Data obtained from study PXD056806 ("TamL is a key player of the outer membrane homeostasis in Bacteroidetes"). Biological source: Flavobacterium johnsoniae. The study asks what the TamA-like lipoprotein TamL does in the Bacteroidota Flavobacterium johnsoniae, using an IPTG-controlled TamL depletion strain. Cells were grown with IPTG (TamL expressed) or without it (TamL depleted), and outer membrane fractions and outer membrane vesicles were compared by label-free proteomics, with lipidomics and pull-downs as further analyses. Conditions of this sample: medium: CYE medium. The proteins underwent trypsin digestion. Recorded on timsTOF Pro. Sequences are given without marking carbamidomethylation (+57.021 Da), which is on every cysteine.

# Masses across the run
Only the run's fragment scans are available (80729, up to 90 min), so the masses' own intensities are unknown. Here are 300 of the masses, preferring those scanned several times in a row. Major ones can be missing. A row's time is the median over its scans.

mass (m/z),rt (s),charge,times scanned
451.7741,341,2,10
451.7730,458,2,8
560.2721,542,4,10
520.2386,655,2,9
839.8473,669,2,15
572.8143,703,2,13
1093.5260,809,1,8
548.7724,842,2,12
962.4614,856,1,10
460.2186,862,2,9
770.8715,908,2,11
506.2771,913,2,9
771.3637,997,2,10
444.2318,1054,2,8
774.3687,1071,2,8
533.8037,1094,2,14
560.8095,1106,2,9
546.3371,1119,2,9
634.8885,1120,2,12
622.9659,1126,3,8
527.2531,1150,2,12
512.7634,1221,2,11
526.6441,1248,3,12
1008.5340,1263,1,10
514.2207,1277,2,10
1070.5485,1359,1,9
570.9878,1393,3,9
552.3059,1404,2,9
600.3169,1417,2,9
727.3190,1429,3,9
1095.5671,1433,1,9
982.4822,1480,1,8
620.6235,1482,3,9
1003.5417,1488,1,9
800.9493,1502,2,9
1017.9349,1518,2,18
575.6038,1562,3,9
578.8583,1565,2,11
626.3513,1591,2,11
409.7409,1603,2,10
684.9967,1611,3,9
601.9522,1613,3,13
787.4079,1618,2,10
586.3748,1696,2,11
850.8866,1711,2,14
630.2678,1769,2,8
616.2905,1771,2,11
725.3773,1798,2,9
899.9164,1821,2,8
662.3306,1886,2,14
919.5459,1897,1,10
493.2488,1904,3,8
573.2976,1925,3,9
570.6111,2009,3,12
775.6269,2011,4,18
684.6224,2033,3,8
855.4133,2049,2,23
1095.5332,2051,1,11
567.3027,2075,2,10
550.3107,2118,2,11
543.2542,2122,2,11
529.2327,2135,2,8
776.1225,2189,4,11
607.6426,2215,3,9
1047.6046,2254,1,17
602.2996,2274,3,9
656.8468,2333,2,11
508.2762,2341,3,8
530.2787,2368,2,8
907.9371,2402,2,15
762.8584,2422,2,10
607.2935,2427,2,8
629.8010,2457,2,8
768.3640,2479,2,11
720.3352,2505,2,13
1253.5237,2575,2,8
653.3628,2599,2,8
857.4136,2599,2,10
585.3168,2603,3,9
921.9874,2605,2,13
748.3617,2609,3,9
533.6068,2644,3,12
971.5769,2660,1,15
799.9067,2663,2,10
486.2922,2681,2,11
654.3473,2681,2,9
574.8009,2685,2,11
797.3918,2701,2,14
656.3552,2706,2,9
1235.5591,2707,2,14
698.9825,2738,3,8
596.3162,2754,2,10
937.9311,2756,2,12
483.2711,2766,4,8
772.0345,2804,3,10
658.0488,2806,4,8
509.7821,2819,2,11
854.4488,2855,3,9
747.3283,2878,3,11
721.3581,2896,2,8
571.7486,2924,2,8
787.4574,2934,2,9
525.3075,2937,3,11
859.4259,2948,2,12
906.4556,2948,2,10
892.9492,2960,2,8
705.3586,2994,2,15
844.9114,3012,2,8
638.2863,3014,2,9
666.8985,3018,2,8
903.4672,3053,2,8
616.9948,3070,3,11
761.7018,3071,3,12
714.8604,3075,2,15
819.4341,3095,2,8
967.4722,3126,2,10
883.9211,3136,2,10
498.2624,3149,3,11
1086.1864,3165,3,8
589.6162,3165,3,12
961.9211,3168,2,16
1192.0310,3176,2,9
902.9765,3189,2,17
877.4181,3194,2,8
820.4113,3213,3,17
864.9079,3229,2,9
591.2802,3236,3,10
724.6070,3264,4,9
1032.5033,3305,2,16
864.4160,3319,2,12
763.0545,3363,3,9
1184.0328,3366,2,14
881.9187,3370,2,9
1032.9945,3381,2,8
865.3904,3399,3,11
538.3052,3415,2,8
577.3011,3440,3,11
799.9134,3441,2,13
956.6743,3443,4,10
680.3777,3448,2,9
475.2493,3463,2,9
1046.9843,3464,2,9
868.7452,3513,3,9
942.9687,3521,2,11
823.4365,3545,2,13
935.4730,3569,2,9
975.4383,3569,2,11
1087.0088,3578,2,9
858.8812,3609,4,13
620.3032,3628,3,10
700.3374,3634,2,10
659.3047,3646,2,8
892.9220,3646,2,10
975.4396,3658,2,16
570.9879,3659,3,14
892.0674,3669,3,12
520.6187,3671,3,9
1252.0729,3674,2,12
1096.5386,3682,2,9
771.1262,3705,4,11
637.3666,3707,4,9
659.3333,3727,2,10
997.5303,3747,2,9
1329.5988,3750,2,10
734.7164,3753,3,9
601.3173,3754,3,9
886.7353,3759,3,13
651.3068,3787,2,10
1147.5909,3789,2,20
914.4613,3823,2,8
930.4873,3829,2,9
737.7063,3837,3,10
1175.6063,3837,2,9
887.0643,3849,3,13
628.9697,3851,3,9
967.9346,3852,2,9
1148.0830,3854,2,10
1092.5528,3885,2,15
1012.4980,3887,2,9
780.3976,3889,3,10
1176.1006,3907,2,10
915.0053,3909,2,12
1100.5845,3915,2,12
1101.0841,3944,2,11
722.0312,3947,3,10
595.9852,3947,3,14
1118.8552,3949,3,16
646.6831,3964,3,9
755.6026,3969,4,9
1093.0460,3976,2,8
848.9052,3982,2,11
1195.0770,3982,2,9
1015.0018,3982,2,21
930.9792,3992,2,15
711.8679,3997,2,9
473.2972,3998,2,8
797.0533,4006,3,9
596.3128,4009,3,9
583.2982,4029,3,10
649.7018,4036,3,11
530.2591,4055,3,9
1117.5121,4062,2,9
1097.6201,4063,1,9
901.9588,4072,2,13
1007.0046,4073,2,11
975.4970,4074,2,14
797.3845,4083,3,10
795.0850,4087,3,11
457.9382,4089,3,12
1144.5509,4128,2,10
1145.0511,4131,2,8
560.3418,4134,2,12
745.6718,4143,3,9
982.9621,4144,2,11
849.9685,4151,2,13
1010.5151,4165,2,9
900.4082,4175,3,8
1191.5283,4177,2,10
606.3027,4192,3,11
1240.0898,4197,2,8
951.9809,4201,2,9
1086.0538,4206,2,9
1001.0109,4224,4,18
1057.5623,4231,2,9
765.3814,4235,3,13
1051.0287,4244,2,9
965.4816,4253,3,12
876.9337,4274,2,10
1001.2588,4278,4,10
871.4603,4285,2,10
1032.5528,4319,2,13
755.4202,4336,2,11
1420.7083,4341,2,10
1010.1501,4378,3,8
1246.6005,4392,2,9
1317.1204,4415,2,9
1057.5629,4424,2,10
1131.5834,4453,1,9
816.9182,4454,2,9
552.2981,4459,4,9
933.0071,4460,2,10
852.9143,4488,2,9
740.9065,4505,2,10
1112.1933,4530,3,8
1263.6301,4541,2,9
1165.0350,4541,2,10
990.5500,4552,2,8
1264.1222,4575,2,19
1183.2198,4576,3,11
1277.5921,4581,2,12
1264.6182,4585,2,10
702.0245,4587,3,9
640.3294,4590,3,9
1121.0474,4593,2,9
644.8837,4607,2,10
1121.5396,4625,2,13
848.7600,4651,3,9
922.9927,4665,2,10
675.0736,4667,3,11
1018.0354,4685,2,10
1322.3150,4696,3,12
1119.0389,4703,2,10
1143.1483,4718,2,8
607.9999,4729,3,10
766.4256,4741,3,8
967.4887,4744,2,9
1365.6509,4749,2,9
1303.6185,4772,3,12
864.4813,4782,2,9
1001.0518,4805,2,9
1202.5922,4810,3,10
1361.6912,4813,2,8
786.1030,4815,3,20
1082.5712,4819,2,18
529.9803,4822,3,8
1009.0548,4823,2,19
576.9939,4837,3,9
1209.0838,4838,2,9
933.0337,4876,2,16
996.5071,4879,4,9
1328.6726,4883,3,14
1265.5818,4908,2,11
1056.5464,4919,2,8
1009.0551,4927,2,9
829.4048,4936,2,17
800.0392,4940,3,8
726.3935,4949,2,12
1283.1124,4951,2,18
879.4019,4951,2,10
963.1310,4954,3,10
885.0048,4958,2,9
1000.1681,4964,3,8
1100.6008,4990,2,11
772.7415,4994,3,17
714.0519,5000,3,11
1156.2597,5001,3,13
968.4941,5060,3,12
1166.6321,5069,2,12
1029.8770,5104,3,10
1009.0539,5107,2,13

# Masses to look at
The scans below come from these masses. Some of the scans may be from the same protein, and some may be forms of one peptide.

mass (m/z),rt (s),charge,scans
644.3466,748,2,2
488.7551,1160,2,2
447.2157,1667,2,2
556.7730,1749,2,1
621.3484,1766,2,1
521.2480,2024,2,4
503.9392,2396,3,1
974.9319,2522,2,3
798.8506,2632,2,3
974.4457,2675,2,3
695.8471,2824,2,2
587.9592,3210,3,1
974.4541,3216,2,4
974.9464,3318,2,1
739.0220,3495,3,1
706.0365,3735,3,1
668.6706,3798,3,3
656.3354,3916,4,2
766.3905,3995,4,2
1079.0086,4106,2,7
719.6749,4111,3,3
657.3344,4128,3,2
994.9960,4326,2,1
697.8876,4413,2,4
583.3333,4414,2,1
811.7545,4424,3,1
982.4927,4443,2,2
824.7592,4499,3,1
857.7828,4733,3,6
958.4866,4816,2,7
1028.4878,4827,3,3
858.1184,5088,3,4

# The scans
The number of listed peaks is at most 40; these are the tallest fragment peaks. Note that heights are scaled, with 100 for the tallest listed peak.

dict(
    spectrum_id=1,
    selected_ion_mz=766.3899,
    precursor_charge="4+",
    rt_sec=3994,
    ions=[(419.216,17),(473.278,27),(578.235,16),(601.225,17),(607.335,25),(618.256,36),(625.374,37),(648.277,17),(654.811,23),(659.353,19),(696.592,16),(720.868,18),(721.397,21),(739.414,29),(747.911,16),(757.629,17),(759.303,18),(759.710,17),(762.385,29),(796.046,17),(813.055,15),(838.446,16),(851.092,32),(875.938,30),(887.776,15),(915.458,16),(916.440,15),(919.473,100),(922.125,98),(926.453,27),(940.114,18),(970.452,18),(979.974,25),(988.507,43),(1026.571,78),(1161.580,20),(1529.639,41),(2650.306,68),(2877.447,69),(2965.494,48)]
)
Top candidate: VSLNVNNITNKDYFNGGWSTVNPQKPR, probability 90%
Source protein: TonB-dependent siderophore receptor (Fjoh_2282, A5FHK9)
Ions assigned:
m/z 625.374: y5
m/z 739.414: y6
m/z 1026.571: y9
m/z 720.868: y13 2+
m/z 875.938: y15 2+
m/z 1161.580: y20 2+
m/z 988.507: y26 3+

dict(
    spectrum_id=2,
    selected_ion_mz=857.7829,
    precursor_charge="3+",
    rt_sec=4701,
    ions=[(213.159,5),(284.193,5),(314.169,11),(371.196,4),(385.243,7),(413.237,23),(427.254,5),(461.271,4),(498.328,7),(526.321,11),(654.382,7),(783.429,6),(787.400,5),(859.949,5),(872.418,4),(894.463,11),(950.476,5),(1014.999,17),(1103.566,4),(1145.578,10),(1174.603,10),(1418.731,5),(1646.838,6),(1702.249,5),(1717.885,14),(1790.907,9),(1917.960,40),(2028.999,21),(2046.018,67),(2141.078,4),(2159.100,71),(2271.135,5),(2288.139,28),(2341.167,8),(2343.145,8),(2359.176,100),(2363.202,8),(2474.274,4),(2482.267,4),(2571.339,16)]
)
Top candidate: VIAELQEAADLMLAADDKNVTVNK, probability 99%
Source protein: RagB/SusD domain protein (Fjoh_4815, A5FAF6)
Ions assigned:
m/z 461.271: y4
m/z 1103.566: y10
m/z 1174.603: y11
m/z 1418.731: y13
m/z 1646.838: y15
m/z 1717.885: y16
m/z 1917.960: y18
m/z 2046.018: y19
m/z 2159.100: y20
m/z 2288.139: y21
m/z 2359.176: y22
m/z 213.159: b2
m/z 284.193: b3
m/z 413.237: b4
m/z 526.321: b5
m/z 654.382: b6
m/z 783.429: b7
m/z 950.476: y18-H2O 2+
m/z 2028.999: y19-NH3
m/z 1014.999: y19-NH3 2+
m/z 2141.078: y20-H2O
m/z 2271.135: y21-NH3
m/z 2341.167: y22-H2O
m/z 385.243: a4
m/z 498.328: a5
m/z 2571.339: precursor
m/z 314.169: int. IAE
m/z 427.254: int. IAEL

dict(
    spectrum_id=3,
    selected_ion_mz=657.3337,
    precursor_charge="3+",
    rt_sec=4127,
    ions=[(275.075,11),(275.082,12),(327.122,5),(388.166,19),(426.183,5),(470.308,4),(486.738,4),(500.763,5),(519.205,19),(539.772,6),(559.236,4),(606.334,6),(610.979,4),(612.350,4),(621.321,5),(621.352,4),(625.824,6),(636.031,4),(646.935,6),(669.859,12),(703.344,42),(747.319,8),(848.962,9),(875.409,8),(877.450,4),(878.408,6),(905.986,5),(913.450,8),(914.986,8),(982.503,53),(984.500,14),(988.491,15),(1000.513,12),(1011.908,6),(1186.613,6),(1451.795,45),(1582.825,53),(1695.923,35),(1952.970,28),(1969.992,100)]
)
Top candidate: CNLMLDKIPT[Dehydrated]VPMAQEK, probability 80%; or something unlisted, probability 20%
Source protein: RagB/SusD domain protein (Fjoh_4815, A5FAF6), if the peptide is right
Ions assigned:
m/z 703.344: y6
m/z 982.503: y9
m/z 612.350: y11 2+
m/z 669.859: y12 2+
m/z 1451.795: y13
m/z 1582.825: y14
m/z 1695.923: y15
m/z 275.082: b2
m/z 388.166: b3
m/z 519.205: b4
m/z 747.319: b6
m/z 875.409: b7
m/z 988.491: b8
m/z 625.824: b11-NH3 2+
m/z 1969.992: precursor

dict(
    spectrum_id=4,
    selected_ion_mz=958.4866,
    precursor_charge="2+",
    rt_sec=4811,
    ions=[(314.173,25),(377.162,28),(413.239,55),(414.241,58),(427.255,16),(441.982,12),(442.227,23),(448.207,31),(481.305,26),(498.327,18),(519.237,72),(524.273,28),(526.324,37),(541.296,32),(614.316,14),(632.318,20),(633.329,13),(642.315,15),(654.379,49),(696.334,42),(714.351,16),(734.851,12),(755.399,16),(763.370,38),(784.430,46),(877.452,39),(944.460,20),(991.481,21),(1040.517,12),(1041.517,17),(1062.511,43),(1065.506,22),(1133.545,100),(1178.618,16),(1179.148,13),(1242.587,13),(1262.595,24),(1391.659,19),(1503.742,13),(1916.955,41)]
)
Against scan 2, the neutral mass is about 655.37 Da lighter. The peaks in common include scan 2's b4, b5 and b6. Moved by the same mass: that scan's y10 to 448.207 (y4 here), y11 to 519.237 (y5 here), y13 to 763.370 (y7 here), y15 to 991.481 (y9 here), y16 to 1062.511 (y10 here).
Top candidate: VIAELQEAADLMLAADDK, probability 99%
Source protein: RagB/SusD domain protein (Fjoh_4815, A5FAF6)
Ions assigned:
m/z 377.162: y3
m/z 448.207: y4
m/z 519.237: y5
m/z 632.318: y6
m/z 763.370: y7
m/z 991.481: y9
m/z 1062.511: y10
m/z 1133.545: y11
m/z 1262.595: y12
m/z 1503.742: y14
m/z 413.239: b4
m/z 526.324: b5
m/z 654.379: b6
m/z 1040.517: b10
m/z 614.316: y6-H2O
m/z 498.327: a5
m/z 314.173: int. IAE
m/z 427.255: int. IAEL
m/z 442.227: int. AELQ

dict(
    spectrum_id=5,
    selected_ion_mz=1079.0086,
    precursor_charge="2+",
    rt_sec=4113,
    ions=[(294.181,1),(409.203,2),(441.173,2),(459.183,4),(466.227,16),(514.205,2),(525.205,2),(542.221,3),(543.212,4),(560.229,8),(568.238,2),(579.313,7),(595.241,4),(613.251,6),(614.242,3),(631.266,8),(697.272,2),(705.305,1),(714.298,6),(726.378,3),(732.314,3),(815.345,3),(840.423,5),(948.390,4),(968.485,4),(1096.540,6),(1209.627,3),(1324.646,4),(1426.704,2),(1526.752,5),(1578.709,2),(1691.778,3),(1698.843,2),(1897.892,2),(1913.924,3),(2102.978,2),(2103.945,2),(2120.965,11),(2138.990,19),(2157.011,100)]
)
Top candidate: ENSQTATTDIQQNFIGDFK, probability 99%
Source protein: TonB-dependent siderophore receptor (Fjoh_2282, A5FHK9)
Ions assigned:
m/z 294.181: y2
m/z 409.203: y3
m/z 466.227: y4
m/z 579.313: y5
m/z 726.378: y6
m/z 840.423: y7
m/z 968.485: y8
m/z 1096.540: y9
m/z 1209.627: y10
m/z 1324.646: y11
m/z 1526.752: y13
m/z 1698.843: y15
m/z 1913.924: y17
m/z 459.183: b4
m/z 560.229: b5
m/z 631.266: b6
m/z 732.314: b7
m/z 948.390: b9
m/z 1578.709: b14
m/z 1691.778: b15
m/z 441.173: b4-H2O
m/z 542.221: b5-H2O
m/z 613.251: b6-H2O
m/z 614.242: b6-NH3
m/z 714.298: b7-H2O
m/z 815.345: b8-H2O
m/z 2157.011: precursor

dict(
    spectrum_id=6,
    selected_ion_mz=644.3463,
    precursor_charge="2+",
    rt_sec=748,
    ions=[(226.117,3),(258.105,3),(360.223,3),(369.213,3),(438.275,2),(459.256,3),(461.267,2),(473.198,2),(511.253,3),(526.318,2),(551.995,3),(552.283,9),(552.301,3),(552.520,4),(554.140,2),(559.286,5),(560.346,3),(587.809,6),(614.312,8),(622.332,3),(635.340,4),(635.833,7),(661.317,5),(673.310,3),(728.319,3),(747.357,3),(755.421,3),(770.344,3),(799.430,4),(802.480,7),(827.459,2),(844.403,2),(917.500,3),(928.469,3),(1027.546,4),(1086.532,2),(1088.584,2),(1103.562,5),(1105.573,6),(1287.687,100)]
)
Top candidate: LAADDKNVTVNK, probability 99%
Source protein: RagB/SusD domain protein (Fjoh_4815, A5FAF6)
Ions assigned:
m/z 360.223: y3
m/z 461.267: y4
m/z 560.346: y5
m/z 802.480: y7
m/z 917.500: y8
m/z 459.256: y8 2+
m/z 1103.562: y10
m/z 552.283: y10 2+
m/z 587.809: y11 2+
m/z 614.312: b6
m/z 928.469: b9
m/z 1027.546: b10
m/z 1086.532: y10-NH3
m/z 635.340: precursor-H2O 2+
m/z 635.833: precursor-NH3 2+
m/z 1287.687: precursor
m/z 258.105: int. AAD
m/z 473.198: int. DDKN

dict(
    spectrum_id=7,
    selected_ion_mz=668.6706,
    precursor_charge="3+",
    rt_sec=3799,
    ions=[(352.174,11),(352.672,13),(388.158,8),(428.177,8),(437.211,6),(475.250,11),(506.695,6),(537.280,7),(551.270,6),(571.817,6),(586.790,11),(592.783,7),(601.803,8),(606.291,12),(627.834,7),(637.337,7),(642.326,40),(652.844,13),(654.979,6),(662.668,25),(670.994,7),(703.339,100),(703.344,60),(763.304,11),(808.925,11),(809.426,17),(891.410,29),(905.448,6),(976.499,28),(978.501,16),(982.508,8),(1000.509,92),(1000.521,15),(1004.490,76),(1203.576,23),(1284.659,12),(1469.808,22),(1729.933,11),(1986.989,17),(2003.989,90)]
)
Top candidate: CNLM[Oxidation]LDKIPTVPMAQEK, probability 99%
Source protein: RagB/SusD domain protein (Fjoh_4815, A5FAF6)
Ions assigned:
m/z 475.250: y4
m/z 606.291: y5
m/z 703.344: y6
m/z 352.174: y6 2+
m/z 1000.509: y9
m/z 1469.808: y13
m/z 808.925: y14 2+
m/z 1729.933: y15
m/z 388.158: b3
m/z 763.304: b6
m/z 891.410: b7
m/z 1004.490: b8
m/z 551.270: b9 2+
m/z 601.803: b10 2+
m/z 982.508: y9-H2O
m/z 592.783: b10-H2O 2+
m/z 642.326: b11-H2O 2+
m/z 976.499: a8
m/z 662.668: precursor-H2O 3+
m/z 2003.989: precursor
m/z 809.426: y14 2+ isotope

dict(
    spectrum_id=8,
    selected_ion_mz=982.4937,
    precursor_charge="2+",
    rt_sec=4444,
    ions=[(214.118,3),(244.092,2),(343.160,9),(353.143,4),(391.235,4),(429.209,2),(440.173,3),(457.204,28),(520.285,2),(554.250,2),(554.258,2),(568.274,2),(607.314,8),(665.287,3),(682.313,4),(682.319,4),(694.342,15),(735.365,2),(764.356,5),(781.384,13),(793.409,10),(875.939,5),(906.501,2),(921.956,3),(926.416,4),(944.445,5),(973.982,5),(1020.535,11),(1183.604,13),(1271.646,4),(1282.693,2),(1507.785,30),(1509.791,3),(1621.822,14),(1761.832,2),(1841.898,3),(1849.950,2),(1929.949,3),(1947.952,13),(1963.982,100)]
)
Top candidate: NVENPQVYNIVSSELMK, probability 99%
Source protein: TonB-dependent siderophore receptor (Fjoh_2282, A5FHK9)
Ions assigned:
m/z 391.235: y3
m/z 520.285: y4
m/z 607.314: y5
m/z 694.342: y6
m/z 793.409: y7
m/z 906.501: y8
m/z 1020.535: y9
m/z 1183.604: y10
m/z 1282.693: y11
m/z 1507.785: y13
m/z 1621.822: y14
m/z 875.939: y15 2+
m/z 1849.950: y16
m/z 214.118: b2
m/z 343.160: b3
m/z 457.204: b4
m/z 554.258: b5
m/z 682.313: b6
m/z 781.384: b7
m/z 944.445: b8
m/z 440.173: b4-NH3
m/z 665.287: b6-NH3
m/z 764.356: b7-NH3
m/z 429.209: a4
m/z 973.982: precursor-NH3 2+
m/z 1963.982: precursor
m/z 244.092: int. EN

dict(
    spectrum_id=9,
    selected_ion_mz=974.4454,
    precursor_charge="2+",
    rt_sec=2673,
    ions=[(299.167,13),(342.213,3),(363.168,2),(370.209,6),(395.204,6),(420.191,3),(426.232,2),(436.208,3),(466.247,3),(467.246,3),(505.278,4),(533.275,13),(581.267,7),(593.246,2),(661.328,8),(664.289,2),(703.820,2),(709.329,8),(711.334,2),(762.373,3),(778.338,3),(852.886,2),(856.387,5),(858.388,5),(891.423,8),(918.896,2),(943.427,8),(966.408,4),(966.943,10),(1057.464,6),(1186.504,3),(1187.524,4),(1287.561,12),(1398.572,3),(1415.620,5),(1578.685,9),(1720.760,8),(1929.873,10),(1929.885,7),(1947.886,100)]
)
Top candidate: INAAYQTENSFQDAGYR, probability 99%
Source protein: TonB-dependent siderophore receptor (Fjoh_2282, A5FHK9)
Ions assigned:
m/z 395.204: y3
m/z 466.247: y4
m/z 581.267: y5
m/z 709.329: y6
m/z 856.387: y7
m/z 943.427: y8
m/z 1057.464: y9
m/z 1186.504: y10
m/z 1287.561: y11
m/z 1415.620: y12
m/z 1578.685: y13
m/z 1720.760: y15
m/z 299.167: b3
m/z 370.209: b4
m/z 533.275: b5
m/z 661.328: b6
m/z 762.373: b7
m/z 891.423: b8
m/z 1398.572: y12-NH3
m/z 342.213: a4
m/z 505.278: a5
m/z 1947.886: precursor
m/z 363.168: int. AYQ
m/z 420.191: int. NAAY

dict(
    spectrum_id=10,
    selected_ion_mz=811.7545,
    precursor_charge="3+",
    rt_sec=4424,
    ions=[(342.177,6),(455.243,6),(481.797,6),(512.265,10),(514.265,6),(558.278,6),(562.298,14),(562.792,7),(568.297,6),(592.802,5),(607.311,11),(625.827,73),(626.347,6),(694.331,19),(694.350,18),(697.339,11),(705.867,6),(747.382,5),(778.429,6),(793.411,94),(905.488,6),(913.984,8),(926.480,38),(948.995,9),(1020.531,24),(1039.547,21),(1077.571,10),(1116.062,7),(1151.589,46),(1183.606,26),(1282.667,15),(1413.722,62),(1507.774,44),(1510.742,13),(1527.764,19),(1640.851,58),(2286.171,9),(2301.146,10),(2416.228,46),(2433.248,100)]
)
Against scan 8, this peptide measures about 469.27 Da heavier. Recurring here: scan 8's y5, y6, y7, y9, y10, y11 and y13. Moved by the same mass: scan 8's b4 to 926.480 (b8 here), b6 to 1151.589 (b10 here), b8 to 1413.722 (b12 here).
Top candidate: MPLKNVENPQVYNIVSSELMK, probability 90%
Source protein: TonB-dependent siderophore receptor (Fjoh_2282, A5FHK9)
Ions assigned:
m/z 607.311: y5
m/z 694.350: y6
m/z 793.411: y7
m/z 1020.531: y9
m/z 1183.606: y10
m/z 1282.667: y11
m/z 705.867: y12 2+
m/z 1507.774: y13
m/z 926.480: b8
m/z 512.265: b9 2+
m/z 1151.589: b10
m/z 625.827: b11 2+
m/z 1413.722: b12
m/z 1527.764: b13
m/z 1640.851: b14
m/z 913.984: b16 2+
m/z 1510.742: b13-NH3
m/z 948.995: b17-NH3 2+
m/z 2433.248: precursor

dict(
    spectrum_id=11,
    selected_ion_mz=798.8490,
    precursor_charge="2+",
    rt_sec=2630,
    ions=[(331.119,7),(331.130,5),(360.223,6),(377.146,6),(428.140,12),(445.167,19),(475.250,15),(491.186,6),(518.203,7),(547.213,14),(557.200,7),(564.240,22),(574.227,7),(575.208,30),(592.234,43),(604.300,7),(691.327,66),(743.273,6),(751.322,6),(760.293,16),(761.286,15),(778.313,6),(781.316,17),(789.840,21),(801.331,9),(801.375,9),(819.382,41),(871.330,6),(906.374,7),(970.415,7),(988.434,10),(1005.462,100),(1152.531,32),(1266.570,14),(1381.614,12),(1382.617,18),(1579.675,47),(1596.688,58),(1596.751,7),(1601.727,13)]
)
Top candidate: TNDNFWQSEDNVK, probability 99%
Source protein: RagB/SusD domain protein (Fjoh_4815, A5FAF6)
Ions assigned:
m/z 360.223: y3
m/z 475.250: y4
m/z 604.300: y5
m/z 691.327: y6
m/z 819.382: y7
m/z 1005.462: y8
m/z 1152.531: y9
m/z 1266.570: y10
m/z 1381.614: y11
m/z 331.130: b3
m/z 445.167: b4
m/z 592.234: b5
m/z 778.313: b6
m/z 906.374: b7
m/z 801.375: y7-H2O
m/z 988.434: y8-NH3
m/z 428.140: b4-NH3
m/z 574.227: b5-H2O
m/z 575.208: b5-NH3
m/z 760.293: b6-H2O
m/z 761.286: b6-NH3
m/z 564.240: a5
m/z 789.840: precursor-H2O 2+
m/z 1596.688: precursor
m/z 377.146: int. DNF
m/z 491.186: int. NDNF
m/z 1382.617: y11 isotope

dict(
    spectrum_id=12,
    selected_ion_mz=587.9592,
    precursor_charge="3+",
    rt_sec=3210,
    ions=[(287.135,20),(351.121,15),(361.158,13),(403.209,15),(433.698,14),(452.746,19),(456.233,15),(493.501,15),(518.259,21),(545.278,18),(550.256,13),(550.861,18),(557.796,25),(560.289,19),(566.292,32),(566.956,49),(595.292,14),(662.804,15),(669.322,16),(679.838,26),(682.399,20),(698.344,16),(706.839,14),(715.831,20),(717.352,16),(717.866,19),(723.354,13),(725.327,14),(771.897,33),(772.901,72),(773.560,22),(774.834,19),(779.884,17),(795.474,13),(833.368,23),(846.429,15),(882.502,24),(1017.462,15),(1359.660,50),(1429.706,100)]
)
Top candidate: AM[Oxidation]LANMACSLIEHKR as its M+1 isotope, probability 75%; or something unlisted, probability 25%
Source protein: Large ribosomal subunit protein bL17 (rplQ, A5FN14), if the peptide is right
Ions assigned:
m/z 682.399: y5
m/z 795.474: y6
m/z 679.838: y11 2+
m/z 1429.706: y12
m/z 771.897: y13 2+
m/z 706.839: y12-NH3 2+
m/z 566.292: precursor-CH4SO 3+

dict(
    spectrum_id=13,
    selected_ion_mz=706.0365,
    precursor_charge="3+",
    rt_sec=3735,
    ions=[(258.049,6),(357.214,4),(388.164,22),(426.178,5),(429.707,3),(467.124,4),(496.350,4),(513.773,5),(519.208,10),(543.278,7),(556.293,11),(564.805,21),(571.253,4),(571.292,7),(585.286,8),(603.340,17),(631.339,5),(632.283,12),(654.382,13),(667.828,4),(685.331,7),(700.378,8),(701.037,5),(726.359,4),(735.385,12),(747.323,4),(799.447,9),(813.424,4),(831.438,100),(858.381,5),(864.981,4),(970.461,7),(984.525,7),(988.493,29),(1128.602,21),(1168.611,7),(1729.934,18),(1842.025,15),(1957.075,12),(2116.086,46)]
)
Against scan 7, this peptide measures about 112.10 Da heavier. Recurring here: that scan's b3. Shifted by that mass, divided by the ion's charge: that scan's y14 2+ to 864.981 (y15 2+ here), y15 to 1842.025 (y16 here).
Top candidate: CNLMLDKIPTVPMAQEKK, probability 99%
Source protein: RagB/SusD domain protein (Fjoh_4815, A5FAF6)
Ions assigned:
m/z 603.340: y5
m/z 831.438: y7
m/z 1128.602: y10
m/z 564.805: y10 2+
m/z 799.447: y14 2+
m/z 864.981: y15 2+
m/z 1842.025: y16
m/z 388.164: b3
m/z 519.208: b4
m/z 632.283: b5
m/z 747.323: b6
m/z 988.493: b8
m/z 543.278: b9 2+
m/z 813.424: y7-H2O
m/z 556.293: y10-NH3 2+
m/z 258.049: b2-NH3
m/z 858.381: b7-NH3
m/z 585.286: b10-NH3 2+
m/z 2116.086: precursor
m/z 357.214: int. LDK
m/z 685.331: int. PMAQEK

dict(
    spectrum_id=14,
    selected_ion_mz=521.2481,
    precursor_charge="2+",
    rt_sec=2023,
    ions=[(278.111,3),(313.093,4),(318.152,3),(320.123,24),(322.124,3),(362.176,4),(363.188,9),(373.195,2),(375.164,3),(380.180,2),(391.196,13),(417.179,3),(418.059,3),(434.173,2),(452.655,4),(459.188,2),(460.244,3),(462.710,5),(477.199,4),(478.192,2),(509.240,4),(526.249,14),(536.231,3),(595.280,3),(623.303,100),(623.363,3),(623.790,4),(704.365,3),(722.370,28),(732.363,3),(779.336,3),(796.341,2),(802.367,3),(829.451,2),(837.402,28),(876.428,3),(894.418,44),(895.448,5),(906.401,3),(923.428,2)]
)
Top candidate: FGDVPYTDK, probability 99%
Source protein: RagB/SusD domain protein (Fjoh_4815, A5FAF6)
Ions assigned:
m/z 363.188: y3
m/z 526.249: y4
m/z 623.303: y5
m/z 722.370: y6
m/z 837.402: y7
m/z 894.418: y8
m/z 320.123: b3
m/z 704.365: y6-H2O
m/z 477.199: int. PYTD

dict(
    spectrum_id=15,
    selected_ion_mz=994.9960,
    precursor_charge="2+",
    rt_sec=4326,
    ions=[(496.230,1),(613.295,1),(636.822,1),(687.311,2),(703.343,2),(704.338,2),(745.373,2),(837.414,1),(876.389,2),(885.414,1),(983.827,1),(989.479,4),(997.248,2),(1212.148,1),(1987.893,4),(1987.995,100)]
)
Against scan 7, this peptide measures about 15.01 Da lighter. Shared peaks include scan 7's y6. Shifted by that mass: that scan's b7 to 876.389, b8 to 989.479.
Top candidate: CN[Deamidated]LMLDKIPTVPMAQEK, probability 50%; or something unlisted, probability 50%
Source protein: RagB/SusD domain protein (Fjoh_4815, A5FAF6), if the peptide is right
Ions assigned:
m/z 703.343: y6
m/z 876.389: b7
m/z 989.479: b8

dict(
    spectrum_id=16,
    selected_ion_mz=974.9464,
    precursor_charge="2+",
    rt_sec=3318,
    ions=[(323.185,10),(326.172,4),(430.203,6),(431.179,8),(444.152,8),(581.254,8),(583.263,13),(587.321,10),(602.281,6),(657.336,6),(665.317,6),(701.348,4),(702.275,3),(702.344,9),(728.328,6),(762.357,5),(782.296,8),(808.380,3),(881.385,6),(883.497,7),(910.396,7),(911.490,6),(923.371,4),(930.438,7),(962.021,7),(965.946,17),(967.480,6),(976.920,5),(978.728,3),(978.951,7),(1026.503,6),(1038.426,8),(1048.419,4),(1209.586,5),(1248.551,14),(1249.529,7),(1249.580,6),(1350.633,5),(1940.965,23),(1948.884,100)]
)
Top candidate: VTADVNTPLDDNDN[Deamidated]AAFR, probability 30%; or VTADVNTPLDDN[Deamidated]DNAAFR, probability 25%; or something unlisted, probability 45%
Source protein: TonB-dependent siderophore receptor (Fjoh_2282, A5FHK9), if the peptide is right
Ions assigned (best match):
m/z 923.371: y8
m/z 1038.426: y9
m/z 1248.551: y11
m/z 701.348: b7
m/z 911.490: b9
m/z 1026.503: b10
m/z 583.263: b6-NH3
m/z 965.946: precursor-H2O 2+
m/z 1948.884: precursor

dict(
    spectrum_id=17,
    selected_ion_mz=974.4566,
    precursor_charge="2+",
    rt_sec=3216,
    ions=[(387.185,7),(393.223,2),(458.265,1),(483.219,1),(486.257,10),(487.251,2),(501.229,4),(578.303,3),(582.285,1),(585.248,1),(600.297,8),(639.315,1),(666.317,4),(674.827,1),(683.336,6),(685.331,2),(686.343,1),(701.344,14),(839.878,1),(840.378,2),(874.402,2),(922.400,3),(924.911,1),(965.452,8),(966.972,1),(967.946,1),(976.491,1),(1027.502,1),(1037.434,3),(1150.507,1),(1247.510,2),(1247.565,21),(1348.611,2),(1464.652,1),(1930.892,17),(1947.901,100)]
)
Top candidate: VTADVNTPLDDNDNAAFR, probability 99%
Source protein: TonB-dependent siderophore receptor (Fjoh_2282, A5FHK9)
Ions assigned:
m/z 393.223: y3
m/z 578.303: y5
m/z 922.400: y8
m/z 1037.434: y9
m/z 1150.507: y10
m/z 1247.565: y11
m/z 1348.611: y12
m/z 874.402: y16 2+
m/z 924.911: y17 2+
m/z 387.185: b4
m/z 486.257: b5
m/z 600.297: b6
m/z 701.344: b7
m/z 582.285: b6-H2O
m/z 683.336: b7-H2O
m/z 965.452: precursor-H2O 2+
m/z 1947.901: precursor

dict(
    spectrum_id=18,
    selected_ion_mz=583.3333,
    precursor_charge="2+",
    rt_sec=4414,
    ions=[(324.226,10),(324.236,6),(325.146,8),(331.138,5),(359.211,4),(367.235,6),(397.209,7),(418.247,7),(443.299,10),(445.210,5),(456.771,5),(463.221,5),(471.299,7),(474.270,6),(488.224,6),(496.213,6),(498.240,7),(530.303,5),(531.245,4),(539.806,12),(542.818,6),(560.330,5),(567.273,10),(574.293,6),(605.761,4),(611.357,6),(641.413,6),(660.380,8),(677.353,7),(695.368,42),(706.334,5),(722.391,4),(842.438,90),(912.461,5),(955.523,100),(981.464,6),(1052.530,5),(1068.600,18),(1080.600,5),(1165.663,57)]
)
Top candidate: PILFLGQYSK, probability 99%
Source protein: TonB-dependent siderophore receptor (Fjoh_2282, A5FHK9)
Ions assigned:
m/z 397.209: y3
m/z 695.368: y6
m/z 842.438: y7
m/z 955.523: y8
m/z 1068.600: y9
m/z 324.226: b3
m/z 471.299: b4
m/z 641.413: b6
m/z 677.353: y6-H2O
m/z 443.299: a4
m/z 1165.663: precursor

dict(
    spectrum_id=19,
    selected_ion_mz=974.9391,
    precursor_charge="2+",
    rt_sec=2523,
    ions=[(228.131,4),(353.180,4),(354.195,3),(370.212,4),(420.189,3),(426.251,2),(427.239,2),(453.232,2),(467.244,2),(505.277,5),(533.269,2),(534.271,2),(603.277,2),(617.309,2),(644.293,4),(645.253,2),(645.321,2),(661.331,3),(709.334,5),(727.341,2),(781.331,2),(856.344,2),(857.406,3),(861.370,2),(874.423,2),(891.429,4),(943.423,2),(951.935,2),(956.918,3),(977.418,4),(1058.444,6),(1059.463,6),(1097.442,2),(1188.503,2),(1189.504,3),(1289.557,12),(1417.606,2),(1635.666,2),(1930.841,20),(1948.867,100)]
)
Relative to scan 9, this peptide measures about 0.99 Da heavier. Shared peaks include scan 9's b4, b5, b6, b8, y6 and y8. Moved by the same mass: that scan's y9 to 1058.444.
Top candidate: INAAYQTEN[Deamidated]SFQDAGYR, probability 85%; or something unlisted, probability 15%
Source protein: TonB-dependent siderophore receptor (Fjoh_2282, A5FHK9)
Ions assigned:
m/z 709.334: y6
m/z 943.423: y8
m/z 1058.444: y9
m/z 861.370: y15 2+
m/z 228.131: b2
m/z 370.212: b4
m/z 533.269: b5
m/z 661.331: b6
m/z 891.429: b8
m/z 781.331: y13-H2O 2+
m/z 353.180: b4-NH3
m/z 644.293: b6-NH3
m/z 505.277: a5
m/z 1948.867: precursor

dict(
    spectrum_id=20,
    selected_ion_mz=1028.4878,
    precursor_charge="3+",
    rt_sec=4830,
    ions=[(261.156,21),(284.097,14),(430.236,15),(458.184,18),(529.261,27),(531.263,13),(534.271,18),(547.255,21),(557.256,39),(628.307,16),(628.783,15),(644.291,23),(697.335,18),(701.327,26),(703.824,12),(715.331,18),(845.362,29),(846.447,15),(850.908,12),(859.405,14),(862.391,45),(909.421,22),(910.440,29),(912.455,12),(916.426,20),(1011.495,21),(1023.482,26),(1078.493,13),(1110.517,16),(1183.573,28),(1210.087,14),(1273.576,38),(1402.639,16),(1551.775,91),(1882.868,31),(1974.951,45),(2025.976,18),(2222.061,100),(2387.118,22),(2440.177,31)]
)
Top candidate: VDDNLSAFTFYQMPVTAATTNVYSWNK, probability 99%
Source protein: RagB/SusD domain protein (Fjoh_4815, A5FAF6)
Ions assigned:
m/z 261.156: y2
m/z 534.271: y4
m/z 697.335: y5
m/z 910.440: y7
m/z 1011.495: y8
m/z 1183.573: y10
m/z 1551.775: y14
m/z 2222.061: y19
m/z 2440.177: y21
m/z 557.256: b5
m/z 644.291: b6
m/z 715.331: b7
m/z 862.391: b8
m/z 1110.517: b10
m/z 1273.576: b11
m/z 2387.118: b22
m/z 845.362: b8-NH3
m/z 1882.868: b17-H2O
m/z 529.261: a5

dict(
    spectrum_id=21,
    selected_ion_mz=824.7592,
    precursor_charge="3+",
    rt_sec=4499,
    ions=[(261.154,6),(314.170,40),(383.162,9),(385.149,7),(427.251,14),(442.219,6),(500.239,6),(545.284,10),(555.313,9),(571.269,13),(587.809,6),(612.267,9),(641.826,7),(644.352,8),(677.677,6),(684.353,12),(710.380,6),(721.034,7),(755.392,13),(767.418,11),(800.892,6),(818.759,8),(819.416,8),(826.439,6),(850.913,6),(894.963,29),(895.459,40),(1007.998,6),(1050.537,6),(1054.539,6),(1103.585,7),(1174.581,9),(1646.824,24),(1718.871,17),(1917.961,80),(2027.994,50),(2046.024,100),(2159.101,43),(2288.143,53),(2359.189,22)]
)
Against scan 2, the neutral mass is about 99.07 Da lighter. Shared peaks include that scan's y10, y15, y18, y19, y20, y21 and y22. Moved by the same mass: that scan's b4 to 314.170 (b3 here), b5 to 427.251 (b4 here), b6 to 555.313 (b5 here), b7 to 684.353 (b6 here).
Top candidate: IAELQEAADLMLAADDKNVTVNK, probability 99%
Source protein: RagB/SusD domain protein (Fjoh_4815, A5FAF6)
Ions assigned:
m/z 261.154: y2
m/z 1103.585: y10
m/z 587.809: y11 2+
m/z 644.352: y12 2+
m/z 1646.824: y15
m/z 894.963: y17 2+
m/z 1917.961: y18
m/z 2046.024: y19
m/z 2159.101: y20
m/z 2288.143: y21
m/z 2359.189: y22
m/z 314.170: b3
m/z 427.251: b4
m/z 555.313: b5
m/z 684.353: b6
m/z 755.392: b7
m/z 826.439: b8
m/z 1054.539: b10
m/z 2027.994: y19-H2O
m/z 818.759: precursor-H2O 3+
m/z 500.239: int. ELQE
m/z 895.459: y17 2+ isotope

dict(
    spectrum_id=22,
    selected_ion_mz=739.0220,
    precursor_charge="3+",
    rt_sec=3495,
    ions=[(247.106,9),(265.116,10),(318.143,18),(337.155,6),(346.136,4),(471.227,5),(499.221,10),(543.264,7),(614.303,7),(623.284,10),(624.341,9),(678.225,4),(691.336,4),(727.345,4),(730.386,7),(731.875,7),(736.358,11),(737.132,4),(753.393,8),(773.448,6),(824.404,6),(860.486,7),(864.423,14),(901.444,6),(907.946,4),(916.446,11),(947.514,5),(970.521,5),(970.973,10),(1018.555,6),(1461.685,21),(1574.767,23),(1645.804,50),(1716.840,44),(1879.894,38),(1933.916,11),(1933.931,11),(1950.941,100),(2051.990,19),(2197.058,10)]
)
Top candidate: YTAYAALSNACLYEGTYRK, probability 99%
Source protein: RagB/SusD domain protein (Fjoh_4815, A5FAF6)
Ions assigned:
m/z 624.341: y5
m/z 753.393: y6
m/z 916.446: y7
m/z 1461.685: y12
m/z 1574.767: y13
m/z 1645.804: y14
m/z 1716.840: y15
m/z 1879.894: y16
m/z 1950.941: y17
m/z 2051.990: y18
m/z 265.116: b2
m/z 499.221: b4
m/z 1933.916: y17-NH3
m/z 247.106: b2-H2O
m/z 318.143: b3-H2O
m/z 623.284: b6-H2O
m/z 736.358: b7-H2O
m/z 471.227: a4

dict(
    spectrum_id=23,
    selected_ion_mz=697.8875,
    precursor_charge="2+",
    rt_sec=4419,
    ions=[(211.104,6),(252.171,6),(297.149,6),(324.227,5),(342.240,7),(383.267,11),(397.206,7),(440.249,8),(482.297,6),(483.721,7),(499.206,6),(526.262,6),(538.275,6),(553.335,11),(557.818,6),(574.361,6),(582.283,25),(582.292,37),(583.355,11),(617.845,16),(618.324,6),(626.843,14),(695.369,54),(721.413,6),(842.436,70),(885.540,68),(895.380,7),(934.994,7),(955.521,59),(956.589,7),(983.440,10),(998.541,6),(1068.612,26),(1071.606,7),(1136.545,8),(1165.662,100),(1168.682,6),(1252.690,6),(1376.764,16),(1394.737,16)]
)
Compared with scan 18, this peptide measures about 229.11 Da heavier. Recurring here: scan 18's y3, y6, y7, y8 and y9. Shifted by that mass: scan 18's b3 to 553.335 (b6 here).
Top candidate: AASPILFLGQYSK, probability 99%
Source protein: TonB-dependent siderophore receptor (Fjoh_2282, A5FHK9)
Ions assigned:
m/z 397.206: y3
m/z 582.292: y5
m/z 695.369: y6
m/z 842.436: y7
m/z 955.521: y8
m/z 1068.612: y9
m/z 1165.662: y10
m/z 1252.690: y11
m/z 626.843: y11 2+
m/z 440.249: b5
m/z 553.335: b6
m/z 617.845: y11-H2O 2+
m/z 324.227: int. PIL

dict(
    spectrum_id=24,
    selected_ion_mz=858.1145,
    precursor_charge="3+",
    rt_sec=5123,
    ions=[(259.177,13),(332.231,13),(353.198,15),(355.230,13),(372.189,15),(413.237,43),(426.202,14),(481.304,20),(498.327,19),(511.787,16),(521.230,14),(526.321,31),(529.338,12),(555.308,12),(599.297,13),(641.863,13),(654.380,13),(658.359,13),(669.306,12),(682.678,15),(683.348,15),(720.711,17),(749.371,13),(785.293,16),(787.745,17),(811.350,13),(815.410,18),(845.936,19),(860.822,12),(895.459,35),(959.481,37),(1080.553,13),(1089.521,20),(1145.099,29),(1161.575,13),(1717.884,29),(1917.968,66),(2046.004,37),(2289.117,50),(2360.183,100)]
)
Top candidate: VIAELQEAADLMLAADDKNVTVNK as its M+1 isotope, probability 55%; or something unlisted, probability 45%
Source protein: RagB/SusD domain protein (Fjoh_4815, A5FAF6), if the peptide is right
Ions assigned:
m/z 1717.884: y16
m/z 1917.968: y18
m/z 959.481: y18 2+
m/z 2046.004: y19
m/z 413.237: b4
m/z 526.321: b5
m/z 654.380: b6
m/z 815.410: y15-NH3 2+
m/z 498.327: a5

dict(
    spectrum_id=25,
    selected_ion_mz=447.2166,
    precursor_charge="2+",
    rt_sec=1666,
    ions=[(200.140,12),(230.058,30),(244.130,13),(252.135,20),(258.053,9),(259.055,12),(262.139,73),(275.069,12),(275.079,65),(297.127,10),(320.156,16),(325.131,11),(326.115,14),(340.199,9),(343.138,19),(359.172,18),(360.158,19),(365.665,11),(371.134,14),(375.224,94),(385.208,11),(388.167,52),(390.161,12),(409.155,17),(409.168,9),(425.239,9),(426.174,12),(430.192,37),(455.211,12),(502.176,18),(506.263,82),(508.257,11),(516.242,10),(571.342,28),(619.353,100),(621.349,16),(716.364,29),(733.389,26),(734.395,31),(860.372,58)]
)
Top candidate: CNLMLDK, probability 99%
Source protein: RagB/SusD domain protein (Fjoh_4815, A5FAF6)
Ions assigned:
m/z 262.139: y2
m/z 375.224: y3
m/z 506.263: y4
m/z 619.353: y5
m/z 733.389: y6
m/z 275.079: b2
m/z 388.167: b3
m/z 244.130: y2-H2O
m/z 716.364: y6-NH3
m/z 258.053: b2-NH3
m/z 371.134: b3-NH3
m/z 502.176: b4-NH3
m/z 359.172: int. NLM
m/z 360.158: int. MLD

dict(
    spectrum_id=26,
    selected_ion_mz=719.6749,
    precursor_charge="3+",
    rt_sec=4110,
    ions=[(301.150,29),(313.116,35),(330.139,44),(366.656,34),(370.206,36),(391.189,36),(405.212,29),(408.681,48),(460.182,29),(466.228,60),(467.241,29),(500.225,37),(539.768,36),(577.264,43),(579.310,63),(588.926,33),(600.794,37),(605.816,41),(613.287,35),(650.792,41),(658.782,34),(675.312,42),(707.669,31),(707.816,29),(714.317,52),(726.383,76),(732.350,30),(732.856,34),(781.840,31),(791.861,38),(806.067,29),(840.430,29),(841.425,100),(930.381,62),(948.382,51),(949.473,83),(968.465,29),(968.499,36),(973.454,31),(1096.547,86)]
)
Same neutral mass as scan 5, in a different charge state and at about the same time. Recurring here: that scan's b9, y4, y5, y6, y7, y8 and y9.
Top candidate: ENSQTATTDIQQNFIGDFK, probability 90%
Source protein: TonB-dependent siderophore receptor (Fjoh_2282, A5FHK9)
Ions assigned:
m/z 466.228: y4
m/z 579.310: y5
m/z 726.383: y6
m/z 840.430: y7
m/z 968.499: y8
m/z 1096.547: y9
m/z 948.382: b9
m/z 539.768: y9-H2O 2+
m/z 313.116: b3-H2O
m/z 714.317: b7-H2O
m/z 930.381: b9-H2O
m/z 301.150: int. QTA
m/z 330.139: int. NSQ
m/z 370.206: int. IQQ

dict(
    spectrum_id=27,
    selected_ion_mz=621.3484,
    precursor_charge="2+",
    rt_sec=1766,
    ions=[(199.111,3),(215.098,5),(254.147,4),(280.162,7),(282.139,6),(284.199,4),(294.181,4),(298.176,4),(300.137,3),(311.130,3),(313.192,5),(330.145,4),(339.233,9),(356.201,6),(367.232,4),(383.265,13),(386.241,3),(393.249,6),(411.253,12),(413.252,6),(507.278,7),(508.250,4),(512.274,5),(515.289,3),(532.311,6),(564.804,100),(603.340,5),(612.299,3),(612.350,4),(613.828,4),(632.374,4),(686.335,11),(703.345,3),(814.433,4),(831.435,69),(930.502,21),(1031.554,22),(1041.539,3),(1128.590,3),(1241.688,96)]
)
Compared with scan 13, this peptide measures about 874.41 Da lighter. Shared peaks include that scan's y5, y7, y10 and y10 2+.
Top candidate: IPTVPMAQEKK, probability 99%
Source protein: RagB/SusD domain protein (Fjoh_4815, A5FAF6)
Ions assigned:
m/z 532.311: y4
m/z 603.340: y5
m/z 831.435: y7
m/z 930.502: y8
m/z 1031.554: y9
m/z 1128.590: y10
m/z 564.804: y10 2+
m/z 411.253: b4
m/z 386.241: y3-H2O
m/z 515.289: y4-NH3
m/z 507.278: y9-H2O 2+
m/z 294.181: b3-H2O
m/z 393.249: b4-H2O
m/z 284.199: a3
m/z 383.265: a4
m/z 612.350: precursor-H2O 2+
m/z 1241.688: precursor
m/z 280.162: int. PTV-H2O
m/z 298.176: int. PTV
m/z 300.137: int. PMA

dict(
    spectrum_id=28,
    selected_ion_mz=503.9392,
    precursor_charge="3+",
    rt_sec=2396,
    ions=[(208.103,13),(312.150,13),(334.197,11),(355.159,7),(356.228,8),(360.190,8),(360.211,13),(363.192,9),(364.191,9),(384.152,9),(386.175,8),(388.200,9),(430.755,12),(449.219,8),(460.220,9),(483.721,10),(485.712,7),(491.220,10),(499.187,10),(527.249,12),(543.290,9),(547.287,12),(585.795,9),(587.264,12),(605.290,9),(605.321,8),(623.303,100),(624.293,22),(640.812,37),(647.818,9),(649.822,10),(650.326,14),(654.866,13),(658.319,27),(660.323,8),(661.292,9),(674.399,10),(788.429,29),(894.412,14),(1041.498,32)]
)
Relative to scan 14, the neutral mass is about 468.31 Da heavier. Recurring here: scan 14's y3, y5 and y8. Moved by the same mass: that scan's b3 to 788.429 (b7 here).
Top candidate: LVQKFGDVPYTDK, probability 90%
Source protein: RagB/SusD domain protein (Fjoh_4815, A5FAF6)
Ions assigned:
m/z 363.192: y3
m/z 623.303: y5
m/z 312.150: y5 2+
m/z 894.412: y8
m/z 1041.498: y9
m/z 788.429: b7
m/z 605.290: y5-H2O
m/z 640.812: y11-NH3 2+
m/z 356.228: int. VQK
m/z 360.190: int. VPY

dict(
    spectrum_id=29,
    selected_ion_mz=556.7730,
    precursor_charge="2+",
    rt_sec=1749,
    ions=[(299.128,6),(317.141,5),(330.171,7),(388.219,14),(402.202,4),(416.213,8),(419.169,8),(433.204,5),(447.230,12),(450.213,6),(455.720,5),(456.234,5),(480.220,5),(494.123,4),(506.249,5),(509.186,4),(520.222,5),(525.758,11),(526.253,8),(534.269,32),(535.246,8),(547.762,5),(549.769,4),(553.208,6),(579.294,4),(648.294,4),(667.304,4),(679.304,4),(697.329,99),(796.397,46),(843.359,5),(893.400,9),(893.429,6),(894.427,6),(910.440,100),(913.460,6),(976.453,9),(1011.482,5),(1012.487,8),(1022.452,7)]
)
Against scan 20, the neutral mass is about 1970.91 Da lighter. Recurring here: that scan's y4, y5, y7 and y8. Moved by the same mass: scan 20's b22 to 416.213 (b4 here).
Top candidate: TTNVYSWNK, probability 99%
Source protein: RagB/SusD domain protein (Fjoh_4815, A5FAF6)
Ions assigned:
m/z 447.230: y3
m/z 534.269: y4
m/z 697.329: y5
m/z 796.397: y6
m/z 910.440: y7
m/z 455.720: y7 2+
m/z 1011.482: y8
m/z 506.249: y8 2+
m/z 317.141: b3
m/z 416.213: b4
m/z 893.429: y7-NH3
m/z 648.294: b6-H2O
m/z 388.219: a4
m/z 547.762: precursor-H2O 2+
m/z 894.427: y7-NH3 isotope

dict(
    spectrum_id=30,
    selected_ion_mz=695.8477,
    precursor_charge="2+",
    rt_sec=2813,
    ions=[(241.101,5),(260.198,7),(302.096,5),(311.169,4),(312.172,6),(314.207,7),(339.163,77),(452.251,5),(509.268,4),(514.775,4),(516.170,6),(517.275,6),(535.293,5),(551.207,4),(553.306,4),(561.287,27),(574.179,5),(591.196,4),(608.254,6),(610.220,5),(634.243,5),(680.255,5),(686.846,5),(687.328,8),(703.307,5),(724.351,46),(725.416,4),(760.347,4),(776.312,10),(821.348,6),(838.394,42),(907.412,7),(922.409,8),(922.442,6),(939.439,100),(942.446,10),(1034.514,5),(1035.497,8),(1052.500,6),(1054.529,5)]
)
Top candidate: [Glu->pyro-Glu]-EQVITNYDDALK, probability 75%; or something unlisted, probability 25%
Source protein: TonB-dependent siderophore receptor (Fjoh_2282, A5FHK9), if the peptide is right
Ions assigned:
m/z 260.198: y2
m/z 561.287: y5
m/z 724.351: y6
m/z 838.394: y7
m/z 939.439: y8
m/z 339.163: b3
m/z 452.251: b4
m/z 553.306: b5
m/z 314.207: y3-NH3
m/z 922.409: y8-NH3
m/z 1034.514: y9-H2O
m/z 1035.497: y9-NH3
m/z 535.293: b5-H2O
m/z 311.169: a3
m/z 686.846: precursor-H2O 2+
m/z 687.328: precursor-NH3 2+
m/z 302.096: int. DDA

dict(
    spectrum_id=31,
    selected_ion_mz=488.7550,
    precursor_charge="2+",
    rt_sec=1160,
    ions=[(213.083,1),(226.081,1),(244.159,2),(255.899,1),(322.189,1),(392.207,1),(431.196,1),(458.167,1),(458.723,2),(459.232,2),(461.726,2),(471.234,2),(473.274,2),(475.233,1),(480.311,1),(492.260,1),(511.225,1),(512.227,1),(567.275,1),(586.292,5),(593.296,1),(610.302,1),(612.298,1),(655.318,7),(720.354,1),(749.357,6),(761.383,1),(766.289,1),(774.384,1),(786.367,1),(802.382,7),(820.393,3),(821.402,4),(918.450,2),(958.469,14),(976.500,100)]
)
Top candidate: RAYTYFR, probability 99%
Source protein: RagB/SusD domain protein (Fjoh_4815, A5FAF6)
Ions assigned:
m/z 322.189: y2
m/z 586.292: y4
m/z 749.357: y5
m/z 820.393: y6
m/z 492.260: b4
m/z 655.318: b5
m/z 802.382: b6
m/z 475.233: b4-NH3
m/z 774.384: a6
m/z 976.500: precursor

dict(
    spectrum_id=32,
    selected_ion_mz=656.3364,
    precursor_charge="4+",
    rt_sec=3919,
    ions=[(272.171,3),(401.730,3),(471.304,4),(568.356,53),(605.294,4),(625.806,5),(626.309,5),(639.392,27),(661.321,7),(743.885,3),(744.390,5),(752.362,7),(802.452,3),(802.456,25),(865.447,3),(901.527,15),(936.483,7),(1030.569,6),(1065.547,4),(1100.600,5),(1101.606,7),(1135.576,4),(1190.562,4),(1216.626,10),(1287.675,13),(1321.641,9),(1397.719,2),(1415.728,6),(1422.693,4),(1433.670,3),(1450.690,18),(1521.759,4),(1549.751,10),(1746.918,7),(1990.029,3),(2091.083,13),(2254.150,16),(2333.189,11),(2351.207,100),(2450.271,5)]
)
Top candidate: GDVPYTDKFLAQADAEVYAPAKPR, probability 99%
Source protein: RagB/SusD domain protein (Fjoh_4815, A5FAF6)
Ions assigned:
m/z 272.171: y2
m/z 471.304: y4
m/z 568.356: y5
m/z 639.392: y6
m/z 802.456: y7
m/z 401.730: y7 2+
m/z 901.527: y8
m/z 1030.569: y9
m/z 1101.606: y10
m/z 1216.626: y11
m/z 1287.675: y12
m/z 1415.728: y13
m/z 743.885: y14 2+
m/z 1746.918: y16
m/z 1990.029: y18
m/z 2091.083: y19
m/z 2254.150: y20
m/z 2351.207: y21
m/z 2450.271: y22
m/z 1397.719: y13-H2O
m/z 865.447: y16-NH3 2+
m/z 1190.562: b11-NH3
m/z 752.362: b14-H2O 2+
m/z 605.294: int. PYTDK

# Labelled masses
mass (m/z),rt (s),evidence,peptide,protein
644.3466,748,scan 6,LAADDKNVTVNK,RagB/SusD domain protein (A5FAF6)
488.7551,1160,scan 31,RAYTYFR,RagB/SusD domain protein (A5FAF6)
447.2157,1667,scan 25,CNLMLDK,RagB/SusD domain protein (A5FAF6)
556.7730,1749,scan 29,TTNVYSWNK,RagB/SusD domain protein (A5FAF6)
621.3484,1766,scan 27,IPTVPMAQEKK,RagB/SusD domain protein (A5FAF6)
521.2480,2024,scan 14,FGDVPYTDK,RagB/SusD domain protein (A5FAF6)
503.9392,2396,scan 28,LVQKFGDVPYTDK,RagB/SusD domain protein (A5FAF6)
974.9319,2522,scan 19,INAAYQTEN[Deamidated]SFQDAGYR,TonB-dependent siderophore receptor (A5FHK9)
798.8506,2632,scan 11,TNDNFWQSEDNVK,RagB/SusD domain protein (A5FAF6)
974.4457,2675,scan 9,INAAYQTENSFQDAGYR,TonB-dependent siderophore receptor (A5FHK9)
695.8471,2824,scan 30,[Glu->pyro-Glu]-EQVITNYDDALK (uncertain),"TonB-dependent siderophore receptor (A5FHK9), if the peptide is right"
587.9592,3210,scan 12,AM[Oxidation]LANMACSLIEHKR as its M+1 isotope (uncertain),"rplQ, if the peptide is right"
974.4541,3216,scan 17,VTADVNTPLDDNDNAAFR,TonB-dependent siderophore receptor (A5FHK9)
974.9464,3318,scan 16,VTADVNTPLDDNDN[Deamidated]AAFR (only a guess),"TonB-dependent siderophore receptor (A5FHK9), if the peptide is right"
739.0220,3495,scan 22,YTAYAALSNACLYEGTYRK,RagB/SusD domain protein (A5FAF6)
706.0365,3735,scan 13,CNLMLDKIPTVPMAQEKK,RagB/SusD domain protein (A5FAF6)
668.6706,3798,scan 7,CNLM[Oxidation]LDKIPTVPMAQEK,RagB/SusD domain protein (A5FAF6)
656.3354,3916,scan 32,GDVPYTDKFLAQADAEVYAPAKPR,RagB/SusD domain protein (A5FAF6)
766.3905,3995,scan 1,VSLNVNNITNKDYFNGGWSTVNPQKPR,TonB-dependent siderophore receptor (A5FHK9)
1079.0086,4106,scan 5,ENSQTATTDIQQNFIGDFK,TonB-dependent siderophore receptor (A5FHK9)
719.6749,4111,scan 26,ENSQTATTDIQQNFIGDFK,TonB-dependent siderophore receptor (A5FHK9)
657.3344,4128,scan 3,CNLMLDKIPT[Dehydrated]VPMAQEK (uncertain),"RagB/SusD domain protein (A5FAF6), if the peptide is right"
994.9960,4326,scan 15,CN[Deamidated]LMLDKIPTVPMAQEK (uncertain),"RagB/SusD domain protein (A5FAF6), if the peptide is right"
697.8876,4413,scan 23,AASPILFLGQYSK,TonB-dependent siderophore receptor (A5FHK9)
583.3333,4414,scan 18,PILFLGQYSK,TonB-dependent siderophore receptor (A5FHK9)
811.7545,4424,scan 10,MPLKNVENPQVYNIVSSELMK,TonB-dependent siderophore receptor (A5FHK9)
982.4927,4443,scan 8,NVENPQVYNIVSSELMK,TonB-dependent siderophore receptor (A5FHK9)
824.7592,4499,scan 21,IAELQEAADLMLAADDKNVTVNK,RagB/SusD domain protein (A5FAF6)
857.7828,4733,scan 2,VIAELQEAADLMLAADDKNVTVNK,RagB/SusD domain protein (A5FAF6)
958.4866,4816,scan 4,VIAELQEAADLMLAADDK,RagB/SusD domain protein (A5FAF6)
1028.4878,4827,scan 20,VDDNLSAFTFYQMPVTAATTNVYSWNK,RagB/SusD domain protein (A5FAF6)
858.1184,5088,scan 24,VIAELQEAADLMLAADDKNVTVNK as its M+1 isotope (uncertain),"RagB/SusD domain protein (A5FAF6), if the peptide is right"

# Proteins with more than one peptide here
- Scans 1, 5, 8, 9, 10, 17, 18, 19, 23 and 26: 8 peptides of TonB-dependent siderophore receptor (Fjoh_2282, A5FHK9). These scans cover residues 138-158, 272-306, 337-349, 429-447 and 773-799 of its 809 residues. Scans 16 and 30 may belong here too.
- Scans 2, 4, 6, 7, 11, 13, 14, 20, 21, 22, 25, 27, 28, 29, 31 and 32: 16 peptides of RagB/SusD domain protein (Fjoh_4815, A5FAF6). These scans cover residues 39-51, 84-110, 118-135, 146-181 and 188-230 of its 577 residues. Scans 3, 15 and 24 may belong here too.